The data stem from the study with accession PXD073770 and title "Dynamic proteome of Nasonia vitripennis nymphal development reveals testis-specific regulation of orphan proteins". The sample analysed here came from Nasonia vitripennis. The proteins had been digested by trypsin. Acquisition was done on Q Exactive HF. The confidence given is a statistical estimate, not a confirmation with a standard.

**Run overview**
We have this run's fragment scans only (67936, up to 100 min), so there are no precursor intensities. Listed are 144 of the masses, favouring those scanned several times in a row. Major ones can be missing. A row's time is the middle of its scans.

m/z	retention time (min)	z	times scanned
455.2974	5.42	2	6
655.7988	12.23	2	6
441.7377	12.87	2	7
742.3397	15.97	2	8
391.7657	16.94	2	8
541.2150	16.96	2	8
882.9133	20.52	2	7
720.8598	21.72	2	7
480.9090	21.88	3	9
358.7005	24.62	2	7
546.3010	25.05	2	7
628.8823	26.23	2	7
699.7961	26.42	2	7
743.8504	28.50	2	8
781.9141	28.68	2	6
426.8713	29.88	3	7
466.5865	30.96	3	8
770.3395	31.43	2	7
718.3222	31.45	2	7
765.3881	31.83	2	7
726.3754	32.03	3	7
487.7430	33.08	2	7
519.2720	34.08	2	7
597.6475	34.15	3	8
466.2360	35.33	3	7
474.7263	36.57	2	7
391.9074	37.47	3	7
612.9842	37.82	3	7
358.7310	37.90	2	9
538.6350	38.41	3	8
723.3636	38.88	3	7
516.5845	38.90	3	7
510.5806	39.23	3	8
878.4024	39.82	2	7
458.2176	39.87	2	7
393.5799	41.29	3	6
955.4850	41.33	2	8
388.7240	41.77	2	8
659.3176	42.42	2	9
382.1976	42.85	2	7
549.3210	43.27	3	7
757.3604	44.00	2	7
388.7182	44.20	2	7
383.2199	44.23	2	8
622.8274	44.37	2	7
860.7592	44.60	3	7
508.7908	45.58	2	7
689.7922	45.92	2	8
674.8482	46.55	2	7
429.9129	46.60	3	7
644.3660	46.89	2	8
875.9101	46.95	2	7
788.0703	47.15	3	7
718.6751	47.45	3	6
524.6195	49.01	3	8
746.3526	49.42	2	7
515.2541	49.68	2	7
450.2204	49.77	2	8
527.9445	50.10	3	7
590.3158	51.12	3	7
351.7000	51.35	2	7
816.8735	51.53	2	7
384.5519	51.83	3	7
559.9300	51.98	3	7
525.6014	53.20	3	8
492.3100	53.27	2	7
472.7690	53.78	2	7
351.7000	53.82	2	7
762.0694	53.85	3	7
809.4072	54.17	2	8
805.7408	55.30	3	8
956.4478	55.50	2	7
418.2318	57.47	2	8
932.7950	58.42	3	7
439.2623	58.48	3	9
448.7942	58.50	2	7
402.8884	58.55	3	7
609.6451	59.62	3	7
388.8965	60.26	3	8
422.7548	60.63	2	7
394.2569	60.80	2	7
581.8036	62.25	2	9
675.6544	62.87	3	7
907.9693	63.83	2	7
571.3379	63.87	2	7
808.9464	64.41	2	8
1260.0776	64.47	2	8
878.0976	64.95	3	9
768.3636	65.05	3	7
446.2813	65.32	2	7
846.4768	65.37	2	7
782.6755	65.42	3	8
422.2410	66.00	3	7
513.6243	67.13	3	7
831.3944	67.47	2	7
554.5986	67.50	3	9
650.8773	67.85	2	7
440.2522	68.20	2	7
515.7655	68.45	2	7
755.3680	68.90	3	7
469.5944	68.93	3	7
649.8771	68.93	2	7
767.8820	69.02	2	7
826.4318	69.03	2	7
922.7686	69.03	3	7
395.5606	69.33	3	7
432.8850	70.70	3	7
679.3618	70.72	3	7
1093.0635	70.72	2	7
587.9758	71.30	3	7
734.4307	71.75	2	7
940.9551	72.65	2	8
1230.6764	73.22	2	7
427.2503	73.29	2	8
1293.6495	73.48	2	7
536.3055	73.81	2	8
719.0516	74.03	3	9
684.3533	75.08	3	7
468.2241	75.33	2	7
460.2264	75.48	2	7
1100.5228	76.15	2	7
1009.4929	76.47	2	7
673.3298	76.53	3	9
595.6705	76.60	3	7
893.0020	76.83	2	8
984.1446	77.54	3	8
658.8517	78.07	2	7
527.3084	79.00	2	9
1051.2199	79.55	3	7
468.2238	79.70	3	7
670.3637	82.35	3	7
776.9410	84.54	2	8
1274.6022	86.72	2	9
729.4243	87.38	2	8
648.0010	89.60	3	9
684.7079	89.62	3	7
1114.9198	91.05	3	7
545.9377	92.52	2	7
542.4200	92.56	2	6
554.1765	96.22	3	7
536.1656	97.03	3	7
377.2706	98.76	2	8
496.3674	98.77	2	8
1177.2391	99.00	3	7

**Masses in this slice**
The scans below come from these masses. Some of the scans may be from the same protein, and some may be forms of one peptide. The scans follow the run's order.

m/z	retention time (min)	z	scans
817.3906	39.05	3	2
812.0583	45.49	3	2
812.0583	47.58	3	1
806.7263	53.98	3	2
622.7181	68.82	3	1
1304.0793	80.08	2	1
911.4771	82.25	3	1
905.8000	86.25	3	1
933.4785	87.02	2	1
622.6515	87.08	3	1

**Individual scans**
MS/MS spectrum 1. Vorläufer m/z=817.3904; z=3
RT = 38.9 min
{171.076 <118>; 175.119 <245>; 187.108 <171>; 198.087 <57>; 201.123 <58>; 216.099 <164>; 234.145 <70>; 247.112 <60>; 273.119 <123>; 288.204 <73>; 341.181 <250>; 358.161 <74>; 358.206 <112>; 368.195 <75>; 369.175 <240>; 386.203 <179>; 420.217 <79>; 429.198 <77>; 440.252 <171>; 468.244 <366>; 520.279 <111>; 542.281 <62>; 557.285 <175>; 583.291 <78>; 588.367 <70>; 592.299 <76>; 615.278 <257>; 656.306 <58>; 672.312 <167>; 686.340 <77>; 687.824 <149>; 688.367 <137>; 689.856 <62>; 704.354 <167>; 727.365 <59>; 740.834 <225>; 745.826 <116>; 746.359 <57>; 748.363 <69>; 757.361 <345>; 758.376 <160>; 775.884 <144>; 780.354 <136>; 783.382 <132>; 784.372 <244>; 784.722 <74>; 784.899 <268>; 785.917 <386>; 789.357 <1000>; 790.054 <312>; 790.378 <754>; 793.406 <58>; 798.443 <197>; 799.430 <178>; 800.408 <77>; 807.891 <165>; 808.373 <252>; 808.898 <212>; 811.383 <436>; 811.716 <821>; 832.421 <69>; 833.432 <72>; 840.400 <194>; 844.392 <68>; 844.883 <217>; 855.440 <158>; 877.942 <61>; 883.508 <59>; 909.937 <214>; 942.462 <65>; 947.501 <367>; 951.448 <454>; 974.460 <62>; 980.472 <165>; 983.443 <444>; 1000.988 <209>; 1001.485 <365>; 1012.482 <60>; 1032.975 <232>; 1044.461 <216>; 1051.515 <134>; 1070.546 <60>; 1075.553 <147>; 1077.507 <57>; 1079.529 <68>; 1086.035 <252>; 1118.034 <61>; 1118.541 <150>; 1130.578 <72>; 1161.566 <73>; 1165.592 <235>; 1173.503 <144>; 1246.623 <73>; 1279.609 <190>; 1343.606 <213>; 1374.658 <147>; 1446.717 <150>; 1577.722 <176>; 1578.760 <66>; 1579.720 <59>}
Candidate: QSGLVM(+15.99)LQPHGLEGM(+15.99)GPEHSSAR, firm
Fragment matches: 175.12 y1 | 198.09 b2-H2O | 216.10 b2 | 247.11 internal VM(+15.99) | 273.12 b3 | 368.20 b4-H2O | 369.18 b4-NH3 | 386.20 b4 | 420.22 y4 | 468.24 b5-NH3 | 557.29 y5 | 615.28 b6-NH3 | 672.31 y13 2+ | 740.83 y14 2+ | 757.36 y15-CH4SO 2+ | 780.35 y15-H2O 2+ | 783.38 y7 | 789.36 y15 2+ | 811.38 prec-H2O 3+ | 811.72 prec-NH3 3+ | 840.40 y8 | 844.39 y16-H2O 2+ | 844.88 y16-NH3 2+ | 855.44 b8-H2O | 877.94 y17-CH4SO 2+ | 909.94 y17 2+ | 951.45 y18-CH4SO 2+ | 974.46 y18-H2O 2+ | 983.44 y18 2+ | 1000.99 y19-CH4SO 2+ | 1001.49 y19-CH4SO 2+ isotope | 1032.98 y19 2+ | 1044.46 y10 | 1086.04 y21-CH4SO 2+ | 1118.03 y21 2+ | 1118.54 y21 2+ isotope | 1161.57 y22 2+ | 1173.50 y11 | 1279.61 y13-CH4SO | 1343.61 y13 | 1446.72 b14-NH3 | 1577.72 y15

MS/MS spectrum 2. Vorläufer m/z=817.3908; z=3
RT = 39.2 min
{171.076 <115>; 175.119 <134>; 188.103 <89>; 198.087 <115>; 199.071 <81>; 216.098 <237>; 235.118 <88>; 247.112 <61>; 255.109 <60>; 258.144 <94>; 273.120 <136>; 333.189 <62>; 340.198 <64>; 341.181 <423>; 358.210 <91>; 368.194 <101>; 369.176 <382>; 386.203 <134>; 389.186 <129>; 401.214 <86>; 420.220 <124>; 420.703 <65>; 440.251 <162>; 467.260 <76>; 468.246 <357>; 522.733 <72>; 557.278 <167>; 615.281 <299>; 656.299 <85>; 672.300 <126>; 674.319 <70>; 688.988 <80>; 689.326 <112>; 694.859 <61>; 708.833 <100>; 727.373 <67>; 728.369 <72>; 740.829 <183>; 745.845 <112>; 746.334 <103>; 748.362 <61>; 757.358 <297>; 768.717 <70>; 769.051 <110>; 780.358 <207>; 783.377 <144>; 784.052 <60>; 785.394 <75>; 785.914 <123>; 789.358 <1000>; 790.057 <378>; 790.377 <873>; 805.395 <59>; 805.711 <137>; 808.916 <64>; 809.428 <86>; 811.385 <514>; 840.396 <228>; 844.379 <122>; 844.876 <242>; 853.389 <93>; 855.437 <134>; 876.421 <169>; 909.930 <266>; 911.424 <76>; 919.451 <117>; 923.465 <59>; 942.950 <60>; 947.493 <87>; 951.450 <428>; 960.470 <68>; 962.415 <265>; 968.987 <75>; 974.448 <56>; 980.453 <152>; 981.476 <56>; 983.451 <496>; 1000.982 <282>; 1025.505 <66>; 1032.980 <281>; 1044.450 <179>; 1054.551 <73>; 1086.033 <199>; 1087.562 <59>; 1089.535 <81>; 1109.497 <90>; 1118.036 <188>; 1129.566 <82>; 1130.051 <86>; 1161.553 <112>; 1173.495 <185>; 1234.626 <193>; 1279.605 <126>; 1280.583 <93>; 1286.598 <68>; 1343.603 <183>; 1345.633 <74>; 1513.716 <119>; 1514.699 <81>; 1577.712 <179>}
Same precursor as scan 1 and at about the same time. The peaks in common include that scan's y14 2+, y15, y15 2+, y17 2+, y18 2+, y19 2+, y21 2+ and y22 2+.
Candidate: QSGLVM(+15.99)LQPHGLEGM(+15.99)GPEHSSAR, firm
Fragment matches: 175.12 y1 | 188.10 a2 | 198.09 b2-H2O | 199.07 b2-NH3 | 216.10 b2 | 235.12 internal PH | 247.11 internal VM(+15.99) | 255.11 b3-H2O | 258.14 internal SGL | 273.12 b3 | 333.19 y3 | 358.21 a4 | 368.19 b4-H2O | 369.18 b4-NH3 | 386.20 b4 | 389.19 internal M(+15.99)LQ | 420.22 y4 | 420.70 y8 2+ | 467.26 b5-H2O | 468.25 b5-NH3 | 522.73 y10 2+ | 557.28 y5 | 615.28 b6-NH3 | 672.30 y13 2+ | 694.86 b13-H2O 2+ | 708.83 y14-CH4SO 2+ | 727.37 b7-H2O | 728.37 b7-NH3 | 740.83 y14 2+ | 757.36 y15-CH4SO 2+ | 780.36 y15-H2O 2+ | 783.38 y7 | 789.36 y15 2+ | 811.39 prec-H2O 3+ | 840.40 y8 | 844.38 y16-H2O 2+ | 844.88 y16-NH3 2+ | 853.39 y16 2+ | 855.44 b8-H2O | 909.93 y17 2+ | 951.45 y18-CH4SO 2+ | 974.45 y18-H2O 2+ | 980.45 y10-CH4SO | 983.45 y18 2+ | 1000.98 y19-CH4SO 2+ | 1032.98 y19 2+ | 1044.45 y10 | 1086.03 y21-CH4SO 2+ | 1089.54 y20 2+ | 1109.50 y11-CH4SO | 1118.04 y21 2+ | 1161.55 y22 2+ | 1173.50 y11 | 1279.61 y13-CH4SO | 1343.60 y13 | 1513.72 y15-CH4SO | 1577.71 y15

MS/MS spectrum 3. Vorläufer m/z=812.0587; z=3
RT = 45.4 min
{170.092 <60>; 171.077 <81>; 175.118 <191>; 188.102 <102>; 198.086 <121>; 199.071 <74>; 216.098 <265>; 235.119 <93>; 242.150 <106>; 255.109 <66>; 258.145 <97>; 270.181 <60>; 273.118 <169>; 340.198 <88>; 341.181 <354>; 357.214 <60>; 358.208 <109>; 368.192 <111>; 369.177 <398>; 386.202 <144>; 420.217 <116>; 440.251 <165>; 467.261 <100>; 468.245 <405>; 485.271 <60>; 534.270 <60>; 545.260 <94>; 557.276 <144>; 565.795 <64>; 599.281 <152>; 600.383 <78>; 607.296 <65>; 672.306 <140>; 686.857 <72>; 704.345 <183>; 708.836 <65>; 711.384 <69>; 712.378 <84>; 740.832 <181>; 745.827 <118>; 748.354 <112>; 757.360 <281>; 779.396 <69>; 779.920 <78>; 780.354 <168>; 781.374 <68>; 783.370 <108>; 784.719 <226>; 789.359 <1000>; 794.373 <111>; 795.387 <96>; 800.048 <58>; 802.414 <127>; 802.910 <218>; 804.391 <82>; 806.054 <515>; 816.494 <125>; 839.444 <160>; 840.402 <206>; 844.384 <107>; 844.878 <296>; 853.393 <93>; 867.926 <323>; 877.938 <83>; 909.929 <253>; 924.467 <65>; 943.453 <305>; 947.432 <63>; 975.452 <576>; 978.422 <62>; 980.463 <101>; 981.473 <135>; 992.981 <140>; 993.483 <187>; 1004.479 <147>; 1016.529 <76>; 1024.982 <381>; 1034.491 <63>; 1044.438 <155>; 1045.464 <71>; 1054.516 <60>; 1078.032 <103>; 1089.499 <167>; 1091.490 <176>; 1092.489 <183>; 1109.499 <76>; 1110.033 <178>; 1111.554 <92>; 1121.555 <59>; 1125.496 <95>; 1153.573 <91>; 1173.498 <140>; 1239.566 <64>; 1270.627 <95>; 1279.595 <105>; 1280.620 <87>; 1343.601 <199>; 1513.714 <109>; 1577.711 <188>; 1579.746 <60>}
Relative to scan 1, the neutral mass is about 16.00 Da lighter. Shared peaks include that scan's y10, y11, y13, y13 2+, y14 2+, y15, y15 2+ and y17 2+. Shifted by that mass, divided by the ion's charge: scan 1's y18 2+ to 975.45, y19 2+ to 1024.98, y21 2+ to 1110.03, y22 2+ to 1153.57.
Candidate: QSGLVMLQPHGLEGM(+15.99)GPEHSSAR, firm
Fragment matches: 175.12 y1 | 188.10 a2 | 198.09 b2-H2O | 199.07 b2-NH3 | 216.10 b2 | 235.12 internal PH | 242.15 internal LQ | 255.11 b3-H2O | 258.15 internal SGL | 270.18 internal GLV | 273.12 b3 | 357.21 internal SGLV | 358.21 a4 | 368.19 b4-H2O | 369.18 b4-NH3 | 386.20 b4 | 420.22 y4 | 467.26 b5-H2O | 468.25 b5-NH3 | 485.27 b5 | 557.28 y5 | 565.80 b11-H2O 2+ | 599.28 b6-NH3 | 672.31 y13 2+ | 686.86 b13-H2O 2+ | 708.84 y14-CH4SO 2+ | 711.38 b7-H2O | 712.38 b7-NH3 | 740.83 y14 2+ | 757.36 y15-CH4SO 2+ | 780.35 y15-H2O 2+ | 783.37 y7 | 789.36 y15 2+ | 806.05 prec-H2O 3+ | 839.44 b8-H2O | 840.40 y8 | 844.38 y16-H2O 2+ | 844.88 y16-NH3 2+ | 853.39 y16 2+ | 909.93 y17 2+ | 943.45 y18-CH4SO 2+ | 975.45 y18 2+ | 992.98 y19-CH4SO 2+ | 993.48 y19-CH4SO 2+ isotope | 1024.98 y19 2+ | 1044.44 y10 | 1078.03 y21-CH4SO 2+ | 1109.50 y11-CH4SO | 1110.03 y21 2+ | 1121.56 y22-CH4SO 2+ | 1153.57 y22 2+ | 1173.50 y11 | 1279.60 y13-CH4SO | 1343.60 y13 | 1513.71 y15-CH4SO | 1577.71 y15
Probably co-isolated: GPNDFGSNEPNFGNR, 2+, precursor 811.36. Ions: 607.30 y5 | 704.35 y6 | 947.43 y8 | 1091.49 y10

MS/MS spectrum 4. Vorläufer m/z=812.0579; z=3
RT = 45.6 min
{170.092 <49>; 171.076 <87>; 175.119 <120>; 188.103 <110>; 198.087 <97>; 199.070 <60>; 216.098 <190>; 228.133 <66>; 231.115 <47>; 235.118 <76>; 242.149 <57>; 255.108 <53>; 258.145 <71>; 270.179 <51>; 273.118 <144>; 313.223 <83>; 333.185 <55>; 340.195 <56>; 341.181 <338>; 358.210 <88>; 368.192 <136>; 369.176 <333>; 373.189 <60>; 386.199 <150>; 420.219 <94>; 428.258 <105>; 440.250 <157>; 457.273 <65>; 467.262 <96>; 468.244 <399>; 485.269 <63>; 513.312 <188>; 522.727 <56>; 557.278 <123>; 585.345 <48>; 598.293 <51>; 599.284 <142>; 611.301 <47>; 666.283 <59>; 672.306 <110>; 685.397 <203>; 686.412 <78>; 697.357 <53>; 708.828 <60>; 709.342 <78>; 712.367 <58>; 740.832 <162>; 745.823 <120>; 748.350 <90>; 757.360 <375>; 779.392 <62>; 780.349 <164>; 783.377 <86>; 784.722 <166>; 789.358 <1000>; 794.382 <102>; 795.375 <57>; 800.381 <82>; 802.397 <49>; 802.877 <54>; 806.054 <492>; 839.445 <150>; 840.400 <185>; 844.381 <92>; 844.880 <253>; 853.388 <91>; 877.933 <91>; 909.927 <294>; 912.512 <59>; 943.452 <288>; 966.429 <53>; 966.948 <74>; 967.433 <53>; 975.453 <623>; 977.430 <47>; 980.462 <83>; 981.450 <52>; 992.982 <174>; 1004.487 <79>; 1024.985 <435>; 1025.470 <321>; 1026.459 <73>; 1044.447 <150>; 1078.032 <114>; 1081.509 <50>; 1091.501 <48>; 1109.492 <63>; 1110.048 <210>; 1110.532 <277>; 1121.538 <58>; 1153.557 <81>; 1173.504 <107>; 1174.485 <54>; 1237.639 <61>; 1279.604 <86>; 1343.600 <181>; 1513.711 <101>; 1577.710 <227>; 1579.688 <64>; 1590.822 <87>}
Same precursor as scan 3 and at about the same time. The peaks in common include scan 3's y15, y15 2+, y16 2+, y17 2+, y18 2+, y19 2+, y21 2+ and y22 2+.
Candidate: QSGLVMLQPHGLEGM(+15.99)GPEHSSAR, firm
Fragment matches: 175.12 y1 | 188.10 a2 | 198.09 b2-H2O | 199.07 b2-NH3 | 216.10 b2 | 231.12 internal VM | 235.12 internal PH | 242.15 internal LQ | 255.11 b3-H2O | 258.15 internal SGL | 270.18 internal GLV | 273.12 b3 | 333.19 y3 | 358.21 a4 | 368.19 b4-H2O | 369.18 b4-NH3 | 373.19 internal MLQ | 386.20 b4 | 420.22 y4 | 457.27 a5 | 467.26 b5-H2O | 468.24 b5-NH3 | 485.27 b5 | 522.73 y10 2+ | 557.28 y5 | 598.29 b6-H2O | 599.28 b6-NH3 | 672.31 y13 2+ | 712.37 b7-NH3 | 740.83 y14 2+ | 757.36 y15-CH4SO 2+ | 780.35 y15-H2O 2+ | 783.38 y7 | 789.36 y15 2+ | 806.05 prec-H2O 3+ | 839.45 b8-H2O | 840.40 y8 | 844.38 y16-H2O 2+ | 844.88 y16-NH3 2+ | 853.39 y16 2+ | 877.93 y17-CH4SO 2+ | 909.93 y17 2+ | 943.45 y18-CH4SO 2+ | 966.43 y18-H2O 2+ | 966.95 y18-NH3 2+ | 975.45 y18 2+ | 992.98 y19-CH4SO 2+ | 1024.99 y19 2+ | 1026.46 y10-H2O | 1044.45 y10 | 1078.03 y21-CH4SO 2+ | 1081.51 y20 2+ | 1109.49 y11-CH4SO | 1110.05 y21 2+ | 1121.54 b22-H2O 2+ | 1153.56 y22 2+ | 1173.50 y11 | 1279.60 y13-CH4SO | 1343.60 y13 | 1513.71 y15-CH4SO | 1577.71 y15

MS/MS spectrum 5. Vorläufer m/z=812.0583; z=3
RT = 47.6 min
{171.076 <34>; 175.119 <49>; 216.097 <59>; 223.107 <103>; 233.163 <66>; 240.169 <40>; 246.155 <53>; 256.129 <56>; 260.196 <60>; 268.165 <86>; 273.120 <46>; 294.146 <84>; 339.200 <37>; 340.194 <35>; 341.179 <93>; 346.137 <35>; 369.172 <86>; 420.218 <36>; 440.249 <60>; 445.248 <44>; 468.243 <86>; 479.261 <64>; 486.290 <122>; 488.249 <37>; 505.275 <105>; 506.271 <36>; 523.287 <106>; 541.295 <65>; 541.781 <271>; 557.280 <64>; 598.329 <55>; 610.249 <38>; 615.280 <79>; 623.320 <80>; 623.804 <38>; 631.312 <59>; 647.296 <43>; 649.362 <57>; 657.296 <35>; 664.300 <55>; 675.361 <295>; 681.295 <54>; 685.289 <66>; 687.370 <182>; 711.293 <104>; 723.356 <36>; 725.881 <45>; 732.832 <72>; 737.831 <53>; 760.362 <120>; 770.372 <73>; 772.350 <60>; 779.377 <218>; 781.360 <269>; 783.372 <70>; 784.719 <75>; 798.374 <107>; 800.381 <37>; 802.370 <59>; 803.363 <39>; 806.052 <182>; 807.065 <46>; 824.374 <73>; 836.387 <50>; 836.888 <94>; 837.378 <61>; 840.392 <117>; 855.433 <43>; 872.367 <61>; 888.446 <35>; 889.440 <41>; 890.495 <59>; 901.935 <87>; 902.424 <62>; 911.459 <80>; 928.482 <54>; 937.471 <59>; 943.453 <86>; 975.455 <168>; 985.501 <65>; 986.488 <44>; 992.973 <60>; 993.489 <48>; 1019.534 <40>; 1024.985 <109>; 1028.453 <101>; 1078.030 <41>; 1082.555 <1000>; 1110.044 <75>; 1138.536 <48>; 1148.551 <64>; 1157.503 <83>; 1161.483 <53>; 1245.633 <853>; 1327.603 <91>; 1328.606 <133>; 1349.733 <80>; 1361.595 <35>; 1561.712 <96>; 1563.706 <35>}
Same precursor as scan 4, but 2 min later. A modification may sit on another residue here, which would move the fragments between the two sites. Recurring here: that scan's y1, y4, y5, y7, y8, y18 2+, y19 2+ and y21 2+.
Candidate: QSGLVM(+15.99)LQPHGLEGMGPEHSSAR, firm
Fragment matches: 175.12 y1 | 216.10 b2 | 246.16 y2 | 273.12 b3 | 339.20 internal LQP | 369.17 b4-NH3 | 420.22 y4 | 468.24 b5-NH3 | 488.25 internal VM(+15.99)LQ | 557.28 y5 | 615.28 b6-NH3 | 664.30 y13 2+ | 723.36 b14-H2O 2+ | 732.83 y14 2+ | 772.35 y15-H2O 2+ | 781.36 y15 2+ | 783.37 y7 | 806.05 prec-H2O 3+ | 836.39 y16-H2O 2+ | 836.89 y16-H2O 2+ isotope | 840.39 y8 | 855.43 b8-H2O | 901.94 y17 2+ | 943.45 y18-CH4SO 2+ | 975.46 y18 2+ | 1024.99 y19 2+ | 1028.45 y10 | 1078.03 y21-CH4SO 2+ | 1110.04 y21 2+ | 1157.50 y11 | 1327.60 y13 | 1561.71 y15
Probably co-isolated: FLDDGHLITGSGDM(+15.99)K, 2+, precursor 811.38. Ions: 294.15 y2 | 610.25 y6 | 685.29 b6 | 711.29 y7 | 798.37 b7 | 824.37 y8 | 911.46 b8 | 1328.61 b13 | 1361.60 y13

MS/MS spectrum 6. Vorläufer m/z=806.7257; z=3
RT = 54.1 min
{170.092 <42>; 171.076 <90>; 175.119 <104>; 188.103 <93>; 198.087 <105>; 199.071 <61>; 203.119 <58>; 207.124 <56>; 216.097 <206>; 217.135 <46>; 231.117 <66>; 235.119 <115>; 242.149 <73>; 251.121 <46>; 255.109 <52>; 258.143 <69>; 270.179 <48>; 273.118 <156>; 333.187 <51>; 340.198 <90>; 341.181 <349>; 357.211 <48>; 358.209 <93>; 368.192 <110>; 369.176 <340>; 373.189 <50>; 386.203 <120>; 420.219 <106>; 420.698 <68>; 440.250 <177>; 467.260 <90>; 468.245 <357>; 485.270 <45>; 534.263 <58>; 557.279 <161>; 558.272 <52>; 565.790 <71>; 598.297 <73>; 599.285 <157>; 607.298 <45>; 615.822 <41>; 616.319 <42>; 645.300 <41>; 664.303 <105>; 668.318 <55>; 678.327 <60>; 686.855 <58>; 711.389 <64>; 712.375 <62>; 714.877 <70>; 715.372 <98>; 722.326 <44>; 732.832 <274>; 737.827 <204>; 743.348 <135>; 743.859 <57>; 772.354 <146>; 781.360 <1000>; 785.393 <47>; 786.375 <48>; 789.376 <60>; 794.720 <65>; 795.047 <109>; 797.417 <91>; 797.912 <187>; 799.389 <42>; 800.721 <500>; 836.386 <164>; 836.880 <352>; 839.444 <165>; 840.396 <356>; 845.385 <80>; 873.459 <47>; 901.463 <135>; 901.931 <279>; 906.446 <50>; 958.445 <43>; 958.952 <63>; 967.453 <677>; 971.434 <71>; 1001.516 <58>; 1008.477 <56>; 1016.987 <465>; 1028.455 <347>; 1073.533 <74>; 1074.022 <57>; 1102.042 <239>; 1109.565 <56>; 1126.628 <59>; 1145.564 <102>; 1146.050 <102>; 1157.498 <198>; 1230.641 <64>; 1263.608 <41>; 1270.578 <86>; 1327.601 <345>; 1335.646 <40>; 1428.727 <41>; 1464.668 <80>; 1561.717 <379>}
Relative to scan 4, the neutral mass is about 16.00 Da lighter. Shared peaks include that scan's b3, b4, b5, y1, y3, y4, y5 and y8. Shifted by that mass, divided by the ion's charge: scan 4's y10 to 1028.46, y11 to 1157.50, y13 to 1327.60, y13 2+ to 664.30, y14 2+ to 732.83.
Candidate: QSGLVMLQPHGLEGMGPEHSSAR, firm
Fragment matches: 175.12 y1 | 188.10 a2 | 198.09 b2-H2O | 199.07 b2-NH3 | 203.12 internal VM-CO | 207.12 internal PH-CO | 216.10 b2 | 231.12 internal VM | 235.12 internal PH | 242.15 internal LQ | 255.11 b3-H2O | 258.14 internal SGL | 270.18 internal GLV | 273.12 b3 | 333.19 y3 | 357.21 internal SGLV | 358.21 a4 | 368.19 b4-H2O | 369.18 b4-NH3 | 373.19 internal MLQ | 386.20 b4 | 420.22 y4 | 420.70 y8 2+ | 467.26 b5-H2O | 468.25 b5-NH3 | 485.27 b5 | 534.26 internal PHGLE | 557.28 y5 | 565.79 b11-H2O 2+ | 598.30 b6-H2O | 599.29 b6-NH3 | 616.32 b6 | 664.30 y13 2+ | 668.32 y6-H2O | 686.86 b13-H2O 2+ | 711.39 b7-H2O | 712.38 b7-NH3 | 715.37 b14-H2O 2+ | 732.83 y14 2+ | 772.35 y15-H2O 2+ | 781.36 y15 2+ | 800.72 prec-H2O 3+ | 836.39 y16-H2O 2+ | 836.88 y16-NH3 2+ | 839.44 b8-H2O | 840.40 y8 | 845.39 y16 2+ | 901.93 y17 2+ | 958.45 y18-H2O 2+ | 958.95 y18-NH3 2+ | 967.45 y18 2+ | 971.43 y9 | 1008.48 y19-NH3 2+ | 1016.99 y19 2+ | 1028.46 y10 | 1073.53 y20 2+ | 1102.04 y21 2+ | 1145.56 y22 2+ | 1157.50 y11 | 1270.58 y12 | 1327.60 y13 | 1464.67 y14 | 1561.72 y15

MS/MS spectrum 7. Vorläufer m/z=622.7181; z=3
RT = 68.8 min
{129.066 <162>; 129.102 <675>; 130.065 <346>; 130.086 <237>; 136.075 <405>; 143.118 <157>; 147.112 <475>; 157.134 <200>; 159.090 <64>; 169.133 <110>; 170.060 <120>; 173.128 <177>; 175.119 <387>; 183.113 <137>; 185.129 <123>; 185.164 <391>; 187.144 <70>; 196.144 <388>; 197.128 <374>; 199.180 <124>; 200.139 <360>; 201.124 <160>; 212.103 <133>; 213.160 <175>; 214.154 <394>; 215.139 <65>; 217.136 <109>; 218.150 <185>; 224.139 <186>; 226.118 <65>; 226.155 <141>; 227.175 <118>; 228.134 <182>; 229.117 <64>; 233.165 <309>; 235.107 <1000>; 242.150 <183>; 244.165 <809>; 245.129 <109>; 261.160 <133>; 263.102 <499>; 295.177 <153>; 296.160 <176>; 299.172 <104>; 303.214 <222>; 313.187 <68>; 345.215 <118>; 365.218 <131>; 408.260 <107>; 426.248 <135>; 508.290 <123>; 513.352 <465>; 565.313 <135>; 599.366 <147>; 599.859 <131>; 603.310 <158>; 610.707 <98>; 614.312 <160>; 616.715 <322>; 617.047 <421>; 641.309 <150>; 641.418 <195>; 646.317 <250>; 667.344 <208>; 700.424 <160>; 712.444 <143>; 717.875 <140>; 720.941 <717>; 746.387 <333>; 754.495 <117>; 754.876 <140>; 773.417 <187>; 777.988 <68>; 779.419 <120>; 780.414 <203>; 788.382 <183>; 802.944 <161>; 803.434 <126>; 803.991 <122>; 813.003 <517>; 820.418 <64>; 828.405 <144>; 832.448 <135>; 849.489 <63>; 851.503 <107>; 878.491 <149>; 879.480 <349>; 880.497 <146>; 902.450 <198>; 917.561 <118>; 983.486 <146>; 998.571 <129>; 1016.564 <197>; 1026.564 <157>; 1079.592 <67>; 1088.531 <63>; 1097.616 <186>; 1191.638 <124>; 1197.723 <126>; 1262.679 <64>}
Candidate: QIALPFRKPLILMTPK, firm
Fragment matches: 129.10 y1-H2O | 130.09 y1-NH3 | 147.11 y1 | 214.15 a2 | 224.14 b2-H2O | 226.16 y2-H2O | 242.15 b2 | 244.17 y2 | 295.18 y5 2+ | 296.16 b3-NH3 | 313.19 b3 | 345.22 y3 | 408.26 y7 2+ | 616.72 prec-H2O 3+ | 617.05 prec-NH3 3+ | 720.94 y12 2+ | 803.99 y14-H2O 2+ | 813.00 y14 2+
Probably co-isolated: DFIGTAANC(+57.02)YIQPLRK, 3+, precursor 622.99. Ions: 263.10 b2 | 303.21 y2 | 513.35 y4 | 754.50 y6 | 917.56 y7 | 1191.64 y9

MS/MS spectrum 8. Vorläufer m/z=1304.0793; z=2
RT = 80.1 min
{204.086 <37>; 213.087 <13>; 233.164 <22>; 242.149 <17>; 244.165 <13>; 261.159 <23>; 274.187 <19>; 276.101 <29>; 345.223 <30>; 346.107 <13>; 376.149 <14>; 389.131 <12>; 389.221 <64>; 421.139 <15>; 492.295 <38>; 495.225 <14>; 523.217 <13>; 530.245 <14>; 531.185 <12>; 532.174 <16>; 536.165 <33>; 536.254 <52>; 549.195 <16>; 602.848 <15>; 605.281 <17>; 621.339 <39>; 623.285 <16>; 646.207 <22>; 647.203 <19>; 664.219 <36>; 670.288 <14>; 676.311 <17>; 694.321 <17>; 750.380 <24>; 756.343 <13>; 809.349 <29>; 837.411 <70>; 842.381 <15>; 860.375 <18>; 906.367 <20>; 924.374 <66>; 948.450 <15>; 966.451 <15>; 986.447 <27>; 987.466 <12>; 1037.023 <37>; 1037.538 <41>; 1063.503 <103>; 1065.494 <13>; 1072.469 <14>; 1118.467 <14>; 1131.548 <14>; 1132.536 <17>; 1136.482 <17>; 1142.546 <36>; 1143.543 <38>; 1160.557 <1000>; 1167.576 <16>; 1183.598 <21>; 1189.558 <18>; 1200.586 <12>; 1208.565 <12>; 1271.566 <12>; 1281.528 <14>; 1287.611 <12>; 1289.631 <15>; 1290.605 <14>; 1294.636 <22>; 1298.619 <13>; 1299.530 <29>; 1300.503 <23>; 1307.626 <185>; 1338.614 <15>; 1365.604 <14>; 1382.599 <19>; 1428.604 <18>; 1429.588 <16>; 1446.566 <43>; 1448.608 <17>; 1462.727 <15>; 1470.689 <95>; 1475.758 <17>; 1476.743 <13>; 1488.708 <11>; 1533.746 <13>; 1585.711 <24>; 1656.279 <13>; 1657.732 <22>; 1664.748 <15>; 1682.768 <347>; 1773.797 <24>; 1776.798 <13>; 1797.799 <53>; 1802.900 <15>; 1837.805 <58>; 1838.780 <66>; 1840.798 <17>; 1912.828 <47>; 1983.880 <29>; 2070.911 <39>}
Candidate: FLQM(+15.99)SADDPDYFPPESEEFAVR selected as M+1, firm
Fragment matches: 213.09 internal DP | 233.16 a2 | 242.15 internal LQ | 261.16 b2 | 274.19 y2 | 276.10 internal QM(+15.99) | 345.22 y3 | 376.15 internal PDY | 389.13 internal SADD | 389.22 b3 | 421.14 internal M(+15.99)SAD | 492.30 y4 | 523.22 internal PDYF | 536.25 b4 | 605.28 b5-H2O | 621.34 y5 | 623.29 b5 | 676.31 b6-H2O | 694.32 b6 | 750.38 y6 | 809.35 b7 | 837.41 y7 | 860.38 b8-CH4SO | 906.37 b8-H2O | 924.37 b8 | 948.45 y8-H2O | 966.45 y8 | 1063.50 y9 | 1142.55 y10-H2O | 1143.54 y10-NH3 | 1160.56 y10 | 1271.57 prec-CH4SO 2+ | 1289.63 y11-H2O | 1290.61 y11-NH3 | 1299.53 b11 | 1307.63 y11 | 1470.69 y12 | 1585.71 y13 | 1664.75 y14-H2O | 1682.77 y14 | 1797.80 y15 | 1838.78 b16-H2O | 1912.83 y16 | 1983.88 y17 | 2070.91 y18

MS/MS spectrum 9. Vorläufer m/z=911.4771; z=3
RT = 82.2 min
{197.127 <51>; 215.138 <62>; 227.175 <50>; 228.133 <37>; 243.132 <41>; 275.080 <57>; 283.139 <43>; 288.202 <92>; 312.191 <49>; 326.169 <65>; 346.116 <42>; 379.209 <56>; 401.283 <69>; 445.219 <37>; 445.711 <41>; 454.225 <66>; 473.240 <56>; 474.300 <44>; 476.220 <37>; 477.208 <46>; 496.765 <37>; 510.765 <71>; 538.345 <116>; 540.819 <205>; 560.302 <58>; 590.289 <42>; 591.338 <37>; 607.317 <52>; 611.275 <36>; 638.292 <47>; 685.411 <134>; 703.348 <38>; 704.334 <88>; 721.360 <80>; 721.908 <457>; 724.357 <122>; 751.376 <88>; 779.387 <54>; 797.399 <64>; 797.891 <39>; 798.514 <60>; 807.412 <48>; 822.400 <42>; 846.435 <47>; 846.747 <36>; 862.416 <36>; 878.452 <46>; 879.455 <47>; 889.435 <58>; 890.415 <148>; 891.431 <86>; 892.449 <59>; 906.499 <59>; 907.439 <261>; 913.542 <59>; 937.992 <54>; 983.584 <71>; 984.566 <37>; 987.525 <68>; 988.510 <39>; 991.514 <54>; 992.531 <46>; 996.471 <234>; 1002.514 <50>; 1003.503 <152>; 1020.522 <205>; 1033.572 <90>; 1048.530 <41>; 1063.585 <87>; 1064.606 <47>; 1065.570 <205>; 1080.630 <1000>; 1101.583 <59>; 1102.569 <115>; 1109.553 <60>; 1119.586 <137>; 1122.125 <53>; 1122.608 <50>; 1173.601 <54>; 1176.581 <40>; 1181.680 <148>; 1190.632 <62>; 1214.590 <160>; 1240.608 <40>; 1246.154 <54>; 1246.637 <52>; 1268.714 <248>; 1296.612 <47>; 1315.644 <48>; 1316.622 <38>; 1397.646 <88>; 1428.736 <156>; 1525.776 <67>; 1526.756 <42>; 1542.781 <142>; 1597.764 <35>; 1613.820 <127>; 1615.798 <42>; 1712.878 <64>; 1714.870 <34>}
Candidate: QLHDINWIVANC(+57.02)STPANLFHILR, firm
Fragment matches: 227.18 internal IL | 228.13 internal IN | 275.08 internal NC(+57.02) | 283.14 internal PAN | 288.20 y2 | 346.12 internal ANC(+57.02) | 379.21 b3 | 401.28 y3 | 445.22 b7-H2O 2+ | 445.71 b7-NH3 2+ | 454.23 b7 2+ | 476.22 b4-H2O | 477.21 b4-NH3 | 510.77 b8 2+ | 538.35 y4 | 540.82 y9 2+ | 560.30 b9 2+ | 590.29 b5-NH3 | 591.34 y10 2+ | 607.32 b5 | 685.41 y5 | 703.35 b6-H2O | 704.33 b6-NH3 | 721.36 b6 | 807.41 y14 2+ | 889.44 b7-H2O | 890.42 b7-NH3 | 907.44 b7 | 983.58 y8 | 992.53 a8 | 1002.51 b8-H2O | 1003.50 b8-NH3 | 1020.52 b8 | 1080.63 y9 | 1101.58 b9-H2O | 1102.57 b9-NH3 | 1119.59 b9 | 1173.60 b10-NH3 | 1181.68 y10 | 1190.63 b10 | 1214.59 b21-NH3 2+ | 1268.71 y11 | 1428.74 y12 | 1542.78 y13 | 1613.82 y14 | 1712.88 y15

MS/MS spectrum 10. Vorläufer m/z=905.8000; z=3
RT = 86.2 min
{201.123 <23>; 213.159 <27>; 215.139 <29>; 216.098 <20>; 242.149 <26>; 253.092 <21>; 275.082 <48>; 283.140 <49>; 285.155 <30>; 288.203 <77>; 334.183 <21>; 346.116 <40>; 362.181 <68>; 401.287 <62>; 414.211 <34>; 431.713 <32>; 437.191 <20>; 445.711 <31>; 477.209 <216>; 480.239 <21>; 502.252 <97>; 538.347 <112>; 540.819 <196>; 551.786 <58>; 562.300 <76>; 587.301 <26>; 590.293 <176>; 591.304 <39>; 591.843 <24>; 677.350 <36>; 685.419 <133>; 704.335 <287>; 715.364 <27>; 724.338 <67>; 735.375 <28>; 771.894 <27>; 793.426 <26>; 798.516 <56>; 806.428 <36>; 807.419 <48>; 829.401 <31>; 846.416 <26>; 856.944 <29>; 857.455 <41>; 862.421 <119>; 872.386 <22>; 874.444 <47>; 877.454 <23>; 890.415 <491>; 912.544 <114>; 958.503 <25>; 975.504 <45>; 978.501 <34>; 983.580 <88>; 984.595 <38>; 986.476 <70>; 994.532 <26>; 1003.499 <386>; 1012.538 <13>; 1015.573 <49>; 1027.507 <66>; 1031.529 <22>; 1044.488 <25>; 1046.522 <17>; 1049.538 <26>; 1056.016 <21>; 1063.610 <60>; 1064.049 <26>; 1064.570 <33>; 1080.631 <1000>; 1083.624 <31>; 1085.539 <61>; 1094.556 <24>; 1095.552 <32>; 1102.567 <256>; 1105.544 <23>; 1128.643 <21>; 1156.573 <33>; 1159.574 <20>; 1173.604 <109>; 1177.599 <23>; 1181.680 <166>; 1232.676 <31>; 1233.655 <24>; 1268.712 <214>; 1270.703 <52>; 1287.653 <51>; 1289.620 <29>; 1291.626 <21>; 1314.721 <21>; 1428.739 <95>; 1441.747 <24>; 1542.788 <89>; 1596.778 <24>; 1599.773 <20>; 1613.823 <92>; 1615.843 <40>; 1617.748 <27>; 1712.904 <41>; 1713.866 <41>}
Against scan 9, this peptide measures about 17.03 Da lighter. The peaks in common include scan 9's y9 2+, y10, y11, y12, y13, y14, y14 2+ and y15. Shifted by that mass, divided by the ion's charge: scan 9's b3 to 362.18, b5 to 590.29, b6 to 704.34, b7 to 890.42, b7 2+ to 445.71.
Candidate: (-17.03)-QLHDINWIVANC(+57.02)STPANLFHILR, firm
Fragment matches: 213.16 internal IV | 253.09 internal HD | 275.08 internal NC(+57.02) | 283.14 internal PAN | 285.16 internal VAN | 288.20 y2 | 334.18 a3 | 346.12 internal ANC(+57.02) | 362.18 b3 | 401.29 y3 | 414.21 internal INW | 445.71 b7 2+ | 477.21 b4 | 502.25 b8 2+ | 538.35 y4 | 540.82 y9 2+ | 551.79 b9 2+ | 562.30 a5 | 587.30 b10 2+ | 590.29 b5 | 685.42 y5 | 704.34 b6 | 724.34 b12 2+ | 771.89 y13 2+ | 807.42 y14 2+ | 856.94 y15 2+ | 862.42 a7 | 890.42 b7 | 912.54 y7 | 975.50 a8 | 983.58 y8 | 986.48 b8-NH3 | 1003.50 b8 | 1063.61 y9-NH3 | 1080.63 y9 | 1085.54 b9-NH3 | 1102.57 b9 | 1156.57 b10-NH3 | 1173.60 b10 | 1177.60 y20 2+ | 1181.68 y10 | 1268.71 y11 | 1287.65 b11 | 1428.74 y12 | 1542.79 y13 | 1613.82 y14 | 1617.75 b14-H2O | 1712.90 y15

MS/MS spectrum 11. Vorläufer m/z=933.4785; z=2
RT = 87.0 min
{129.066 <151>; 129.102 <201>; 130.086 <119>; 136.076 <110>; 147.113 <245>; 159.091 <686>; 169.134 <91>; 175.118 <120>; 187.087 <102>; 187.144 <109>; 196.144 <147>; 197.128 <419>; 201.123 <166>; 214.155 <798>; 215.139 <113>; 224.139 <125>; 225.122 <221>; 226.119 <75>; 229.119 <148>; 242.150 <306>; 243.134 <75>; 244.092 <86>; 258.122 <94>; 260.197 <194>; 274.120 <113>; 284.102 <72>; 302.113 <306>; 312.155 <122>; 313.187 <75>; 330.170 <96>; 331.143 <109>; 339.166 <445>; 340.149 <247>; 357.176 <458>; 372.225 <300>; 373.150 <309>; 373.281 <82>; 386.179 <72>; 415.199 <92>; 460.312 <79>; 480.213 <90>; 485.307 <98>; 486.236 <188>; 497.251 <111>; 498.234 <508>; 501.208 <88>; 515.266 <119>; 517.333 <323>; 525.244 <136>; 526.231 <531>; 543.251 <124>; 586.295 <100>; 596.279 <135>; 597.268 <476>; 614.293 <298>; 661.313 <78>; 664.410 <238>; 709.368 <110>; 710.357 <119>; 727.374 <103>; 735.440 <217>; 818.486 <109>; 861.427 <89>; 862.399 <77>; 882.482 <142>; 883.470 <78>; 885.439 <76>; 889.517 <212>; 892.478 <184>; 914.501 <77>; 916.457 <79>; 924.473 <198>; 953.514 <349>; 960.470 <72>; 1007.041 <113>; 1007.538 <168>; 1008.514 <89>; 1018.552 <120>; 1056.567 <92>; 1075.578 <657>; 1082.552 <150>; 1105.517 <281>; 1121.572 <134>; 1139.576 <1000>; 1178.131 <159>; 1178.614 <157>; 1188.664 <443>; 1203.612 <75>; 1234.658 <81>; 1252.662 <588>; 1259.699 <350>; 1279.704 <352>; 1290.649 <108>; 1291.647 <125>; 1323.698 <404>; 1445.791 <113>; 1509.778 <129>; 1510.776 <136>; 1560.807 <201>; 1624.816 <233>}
Candidate: QIDWALGEAM(+15.99)AFGSLLK, firm
Fragment matches: 129.10 y1-H2O | 130.09 y1-NH3 | 147.11 y1 | 159.09 immonium W | 201.12 internal SL | 214.16 a2 | 224.14 b2-H2O | 225.12 b2-NH3 | 229.12 internal ID | 242.15 b2 | 258.12 internal WA | 260.20 y2 | 274.12 internal DW-CO | 302.11 internal DW | 339.17 b3-H2O | 340.15 b3-NH3 | 357.18 b3 | 373.15 internal DWA | 373.28 y3 | 415.20 internal IDW | 460.31 y4 | 486.24 internal IDWA | 517.33 y5 | 525.24 b4-H2O | 526.23 b4-NH3 | 543.25 b4 | 586.30 a5 | 596.28 b5-H2O | 597.27 b5-NH3 | 614.29 b5 | 709.37 b6-H2O | 710.36 b6-NH3 | 727.37 b6 | 735.44 y7 | 882.48 y8 | 889.52 y9-CH4SO | 924.47 prec-H2O 2+ | 953.51 y9 | 1018.55 y10-CH4SO | 1075.58 y11-CH4SO | 1082.55 y10 | 1121.57 y11-H2O | 1139.58 y11 | 1188.66 y12-CH4SO | 1234.66 y12-H2O | 1252.66 y12 | 1259.70 y13-CH4SO | 1323.70 y13 | 1509.78 y14 | 1510.78 y14 isotope | 1560.81 y15-CH4SO | 1624.82 y15

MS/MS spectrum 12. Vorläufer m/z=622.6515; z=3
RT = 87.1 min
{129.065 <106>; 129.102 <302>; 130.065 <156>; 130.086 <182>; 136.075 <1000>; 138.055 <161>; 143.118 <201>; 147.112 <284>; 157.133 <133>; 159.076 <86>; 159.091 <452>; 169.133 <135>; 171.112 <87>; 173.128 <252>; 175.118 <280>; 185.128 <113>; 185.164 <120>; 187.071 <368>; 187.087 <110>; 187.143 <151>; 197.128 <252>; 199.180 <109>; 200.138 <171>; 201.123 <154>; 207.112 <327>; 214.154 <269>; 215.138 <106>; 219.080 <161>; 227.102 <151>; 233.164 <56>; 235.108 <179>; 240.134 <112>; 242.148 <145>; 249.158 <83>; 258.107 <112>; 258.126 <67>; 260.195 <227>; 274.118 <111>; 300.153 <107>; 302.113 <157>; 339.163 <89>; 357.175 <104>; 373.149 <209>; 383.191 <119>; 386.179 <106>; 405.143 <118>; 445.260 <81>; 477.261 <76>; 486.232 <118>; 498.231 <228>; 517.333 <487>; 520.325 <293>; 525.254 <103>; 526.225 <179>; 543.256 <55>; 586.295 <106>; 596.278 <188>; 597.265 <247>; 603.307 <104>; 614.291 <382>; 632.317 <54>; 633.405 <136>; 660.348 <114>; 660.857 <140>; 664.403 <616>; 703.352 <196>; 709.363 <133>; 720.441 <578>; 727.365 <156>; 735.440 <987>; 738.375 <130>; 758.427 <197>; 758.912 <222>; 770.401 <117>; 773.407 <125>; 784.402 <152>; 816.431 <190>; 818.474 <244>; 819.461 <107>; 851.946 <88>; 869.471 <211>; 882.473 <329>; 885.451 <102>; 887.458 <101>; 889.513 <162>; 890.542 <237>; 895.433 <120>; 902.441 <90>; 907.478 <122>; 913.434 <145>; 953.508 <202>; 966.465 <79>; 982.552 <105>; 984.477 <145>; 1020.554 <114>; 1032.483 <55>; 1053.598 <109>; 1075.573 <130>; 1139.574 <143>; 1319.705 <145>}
The same neutral mass as scan 11, at another charge and at about the same time. The peaks in common include scan 11's b6, y1, y2, y5, y7, y8, y9 and y11.
Candidate: QIDWALGEAM(+15.99)AFGSLLK, firm
Fragment matches: 129.10 y1-H2O | 130.09 y1-NH3 | 147.11 y1 | 159.09 immonium W | 187.14 y3 2+ | 214.15 a2 | 242.15 b2 | 258.11 internal GEA | 260.20 y2 | 300.15 internal LGE | 339.16 b3-H2O | 357.18 b3 | 373.15 internal DWA | 405.14 internal GEAM(+15.99) | 445.26 y9-CH4SO 2+ | 477.26 y9 2+ | 486.23 internal IDWA | 517.33 y5 | 526.23 b4-NH3 | 543.26 b4 | 586.30 a5 | 596.28 b5-H2O | 597.27 b5-NH3 | 614.29 b5 | 664.40 y6 | 709.36 b6-H2O | 727.37 b6 | 735.44 y7 | 784.40 b7 | 818.47 y8-CH4SO | 882.47 y8 | 889.51 y9-CH4SO | 895.43 b8-H2O | 913.43 b8 | 953.51 y9 | 966.47 b9-H2O | 984.48 b9 | 1075.57 y11-CH4SO | 1139.57 y11

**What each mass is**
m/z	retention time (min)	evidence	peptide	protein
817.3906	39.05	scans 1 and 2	QSGLVM(+15.99)LQPHGLEGM(+15.99)GPEHSSAR	2-oxoglutarate dehydrogenase complex component E1 (A0A7M7QUE5)
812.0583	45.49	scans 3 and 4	QSGLVMLQPHGLEGM(+15.99)GPEHSSAR	2-oxoglutarate dehydrogenase complex component E1 (A0A7M7QUE5)
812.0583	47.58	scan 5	QSGLVM(+15.99)LQPHGLEGMGPEHSSAR	2-oxoglutarate dehydrogenase complex component E1 (A0A7M7QUE5)
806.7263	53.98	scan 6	QSGLVMLQPHGLEGMGPEHSSAR	2-oxoglutarate dehydrogenase complex component E1 (A0A7M7QUE5)
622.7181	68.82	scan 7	QIALPFRKPLILMTPK	2-oxoglutarate dehydrogenase complex component E1 (A0A7M7QUE5)
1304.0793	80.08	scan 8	FLQM(+15.99)SADDPDYFPPESEEFAVR selected as M+1	2-oxoglutarate dehydrogenase complex component E1 (A0A7M7QUE5)
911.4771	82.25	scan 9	QLHDINWIVANC(+57.02)STPANLFHILR	2-oxoglutarate dehydrogenase complex component E1 (A0A7M7QUE5)
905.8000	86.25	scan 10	(-17.03)-QLHDINWIVANC(+57.02)STPANLFHILR	2-oxoglutarate dehydrogenase complex component E1 (A0A7M7QUE5)
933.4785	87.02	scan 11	QIDWALGEAM(+15.99)AFGSLLK	2-oxoglutarate dehydrogenase complex component E1 (A0A7M7QUE5)
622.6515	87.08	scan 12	QIDWALGEAM(+15.99)AFGSLLK	2-oxoglutarate dehydrogenase complex component E1 (A0A7M7QUE5)

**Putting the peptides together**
- Scans 1, 2, 3, 4, 5, 6, 7, 8, 9, 10, 11 and 12: 5 peptides of 2-oxoglutarate dehydrogenase complex component E1 (A0A7M7QUE5). These scans cover residues 662-678, 784-806, 810-854 and 856-871 of its 1027 residues.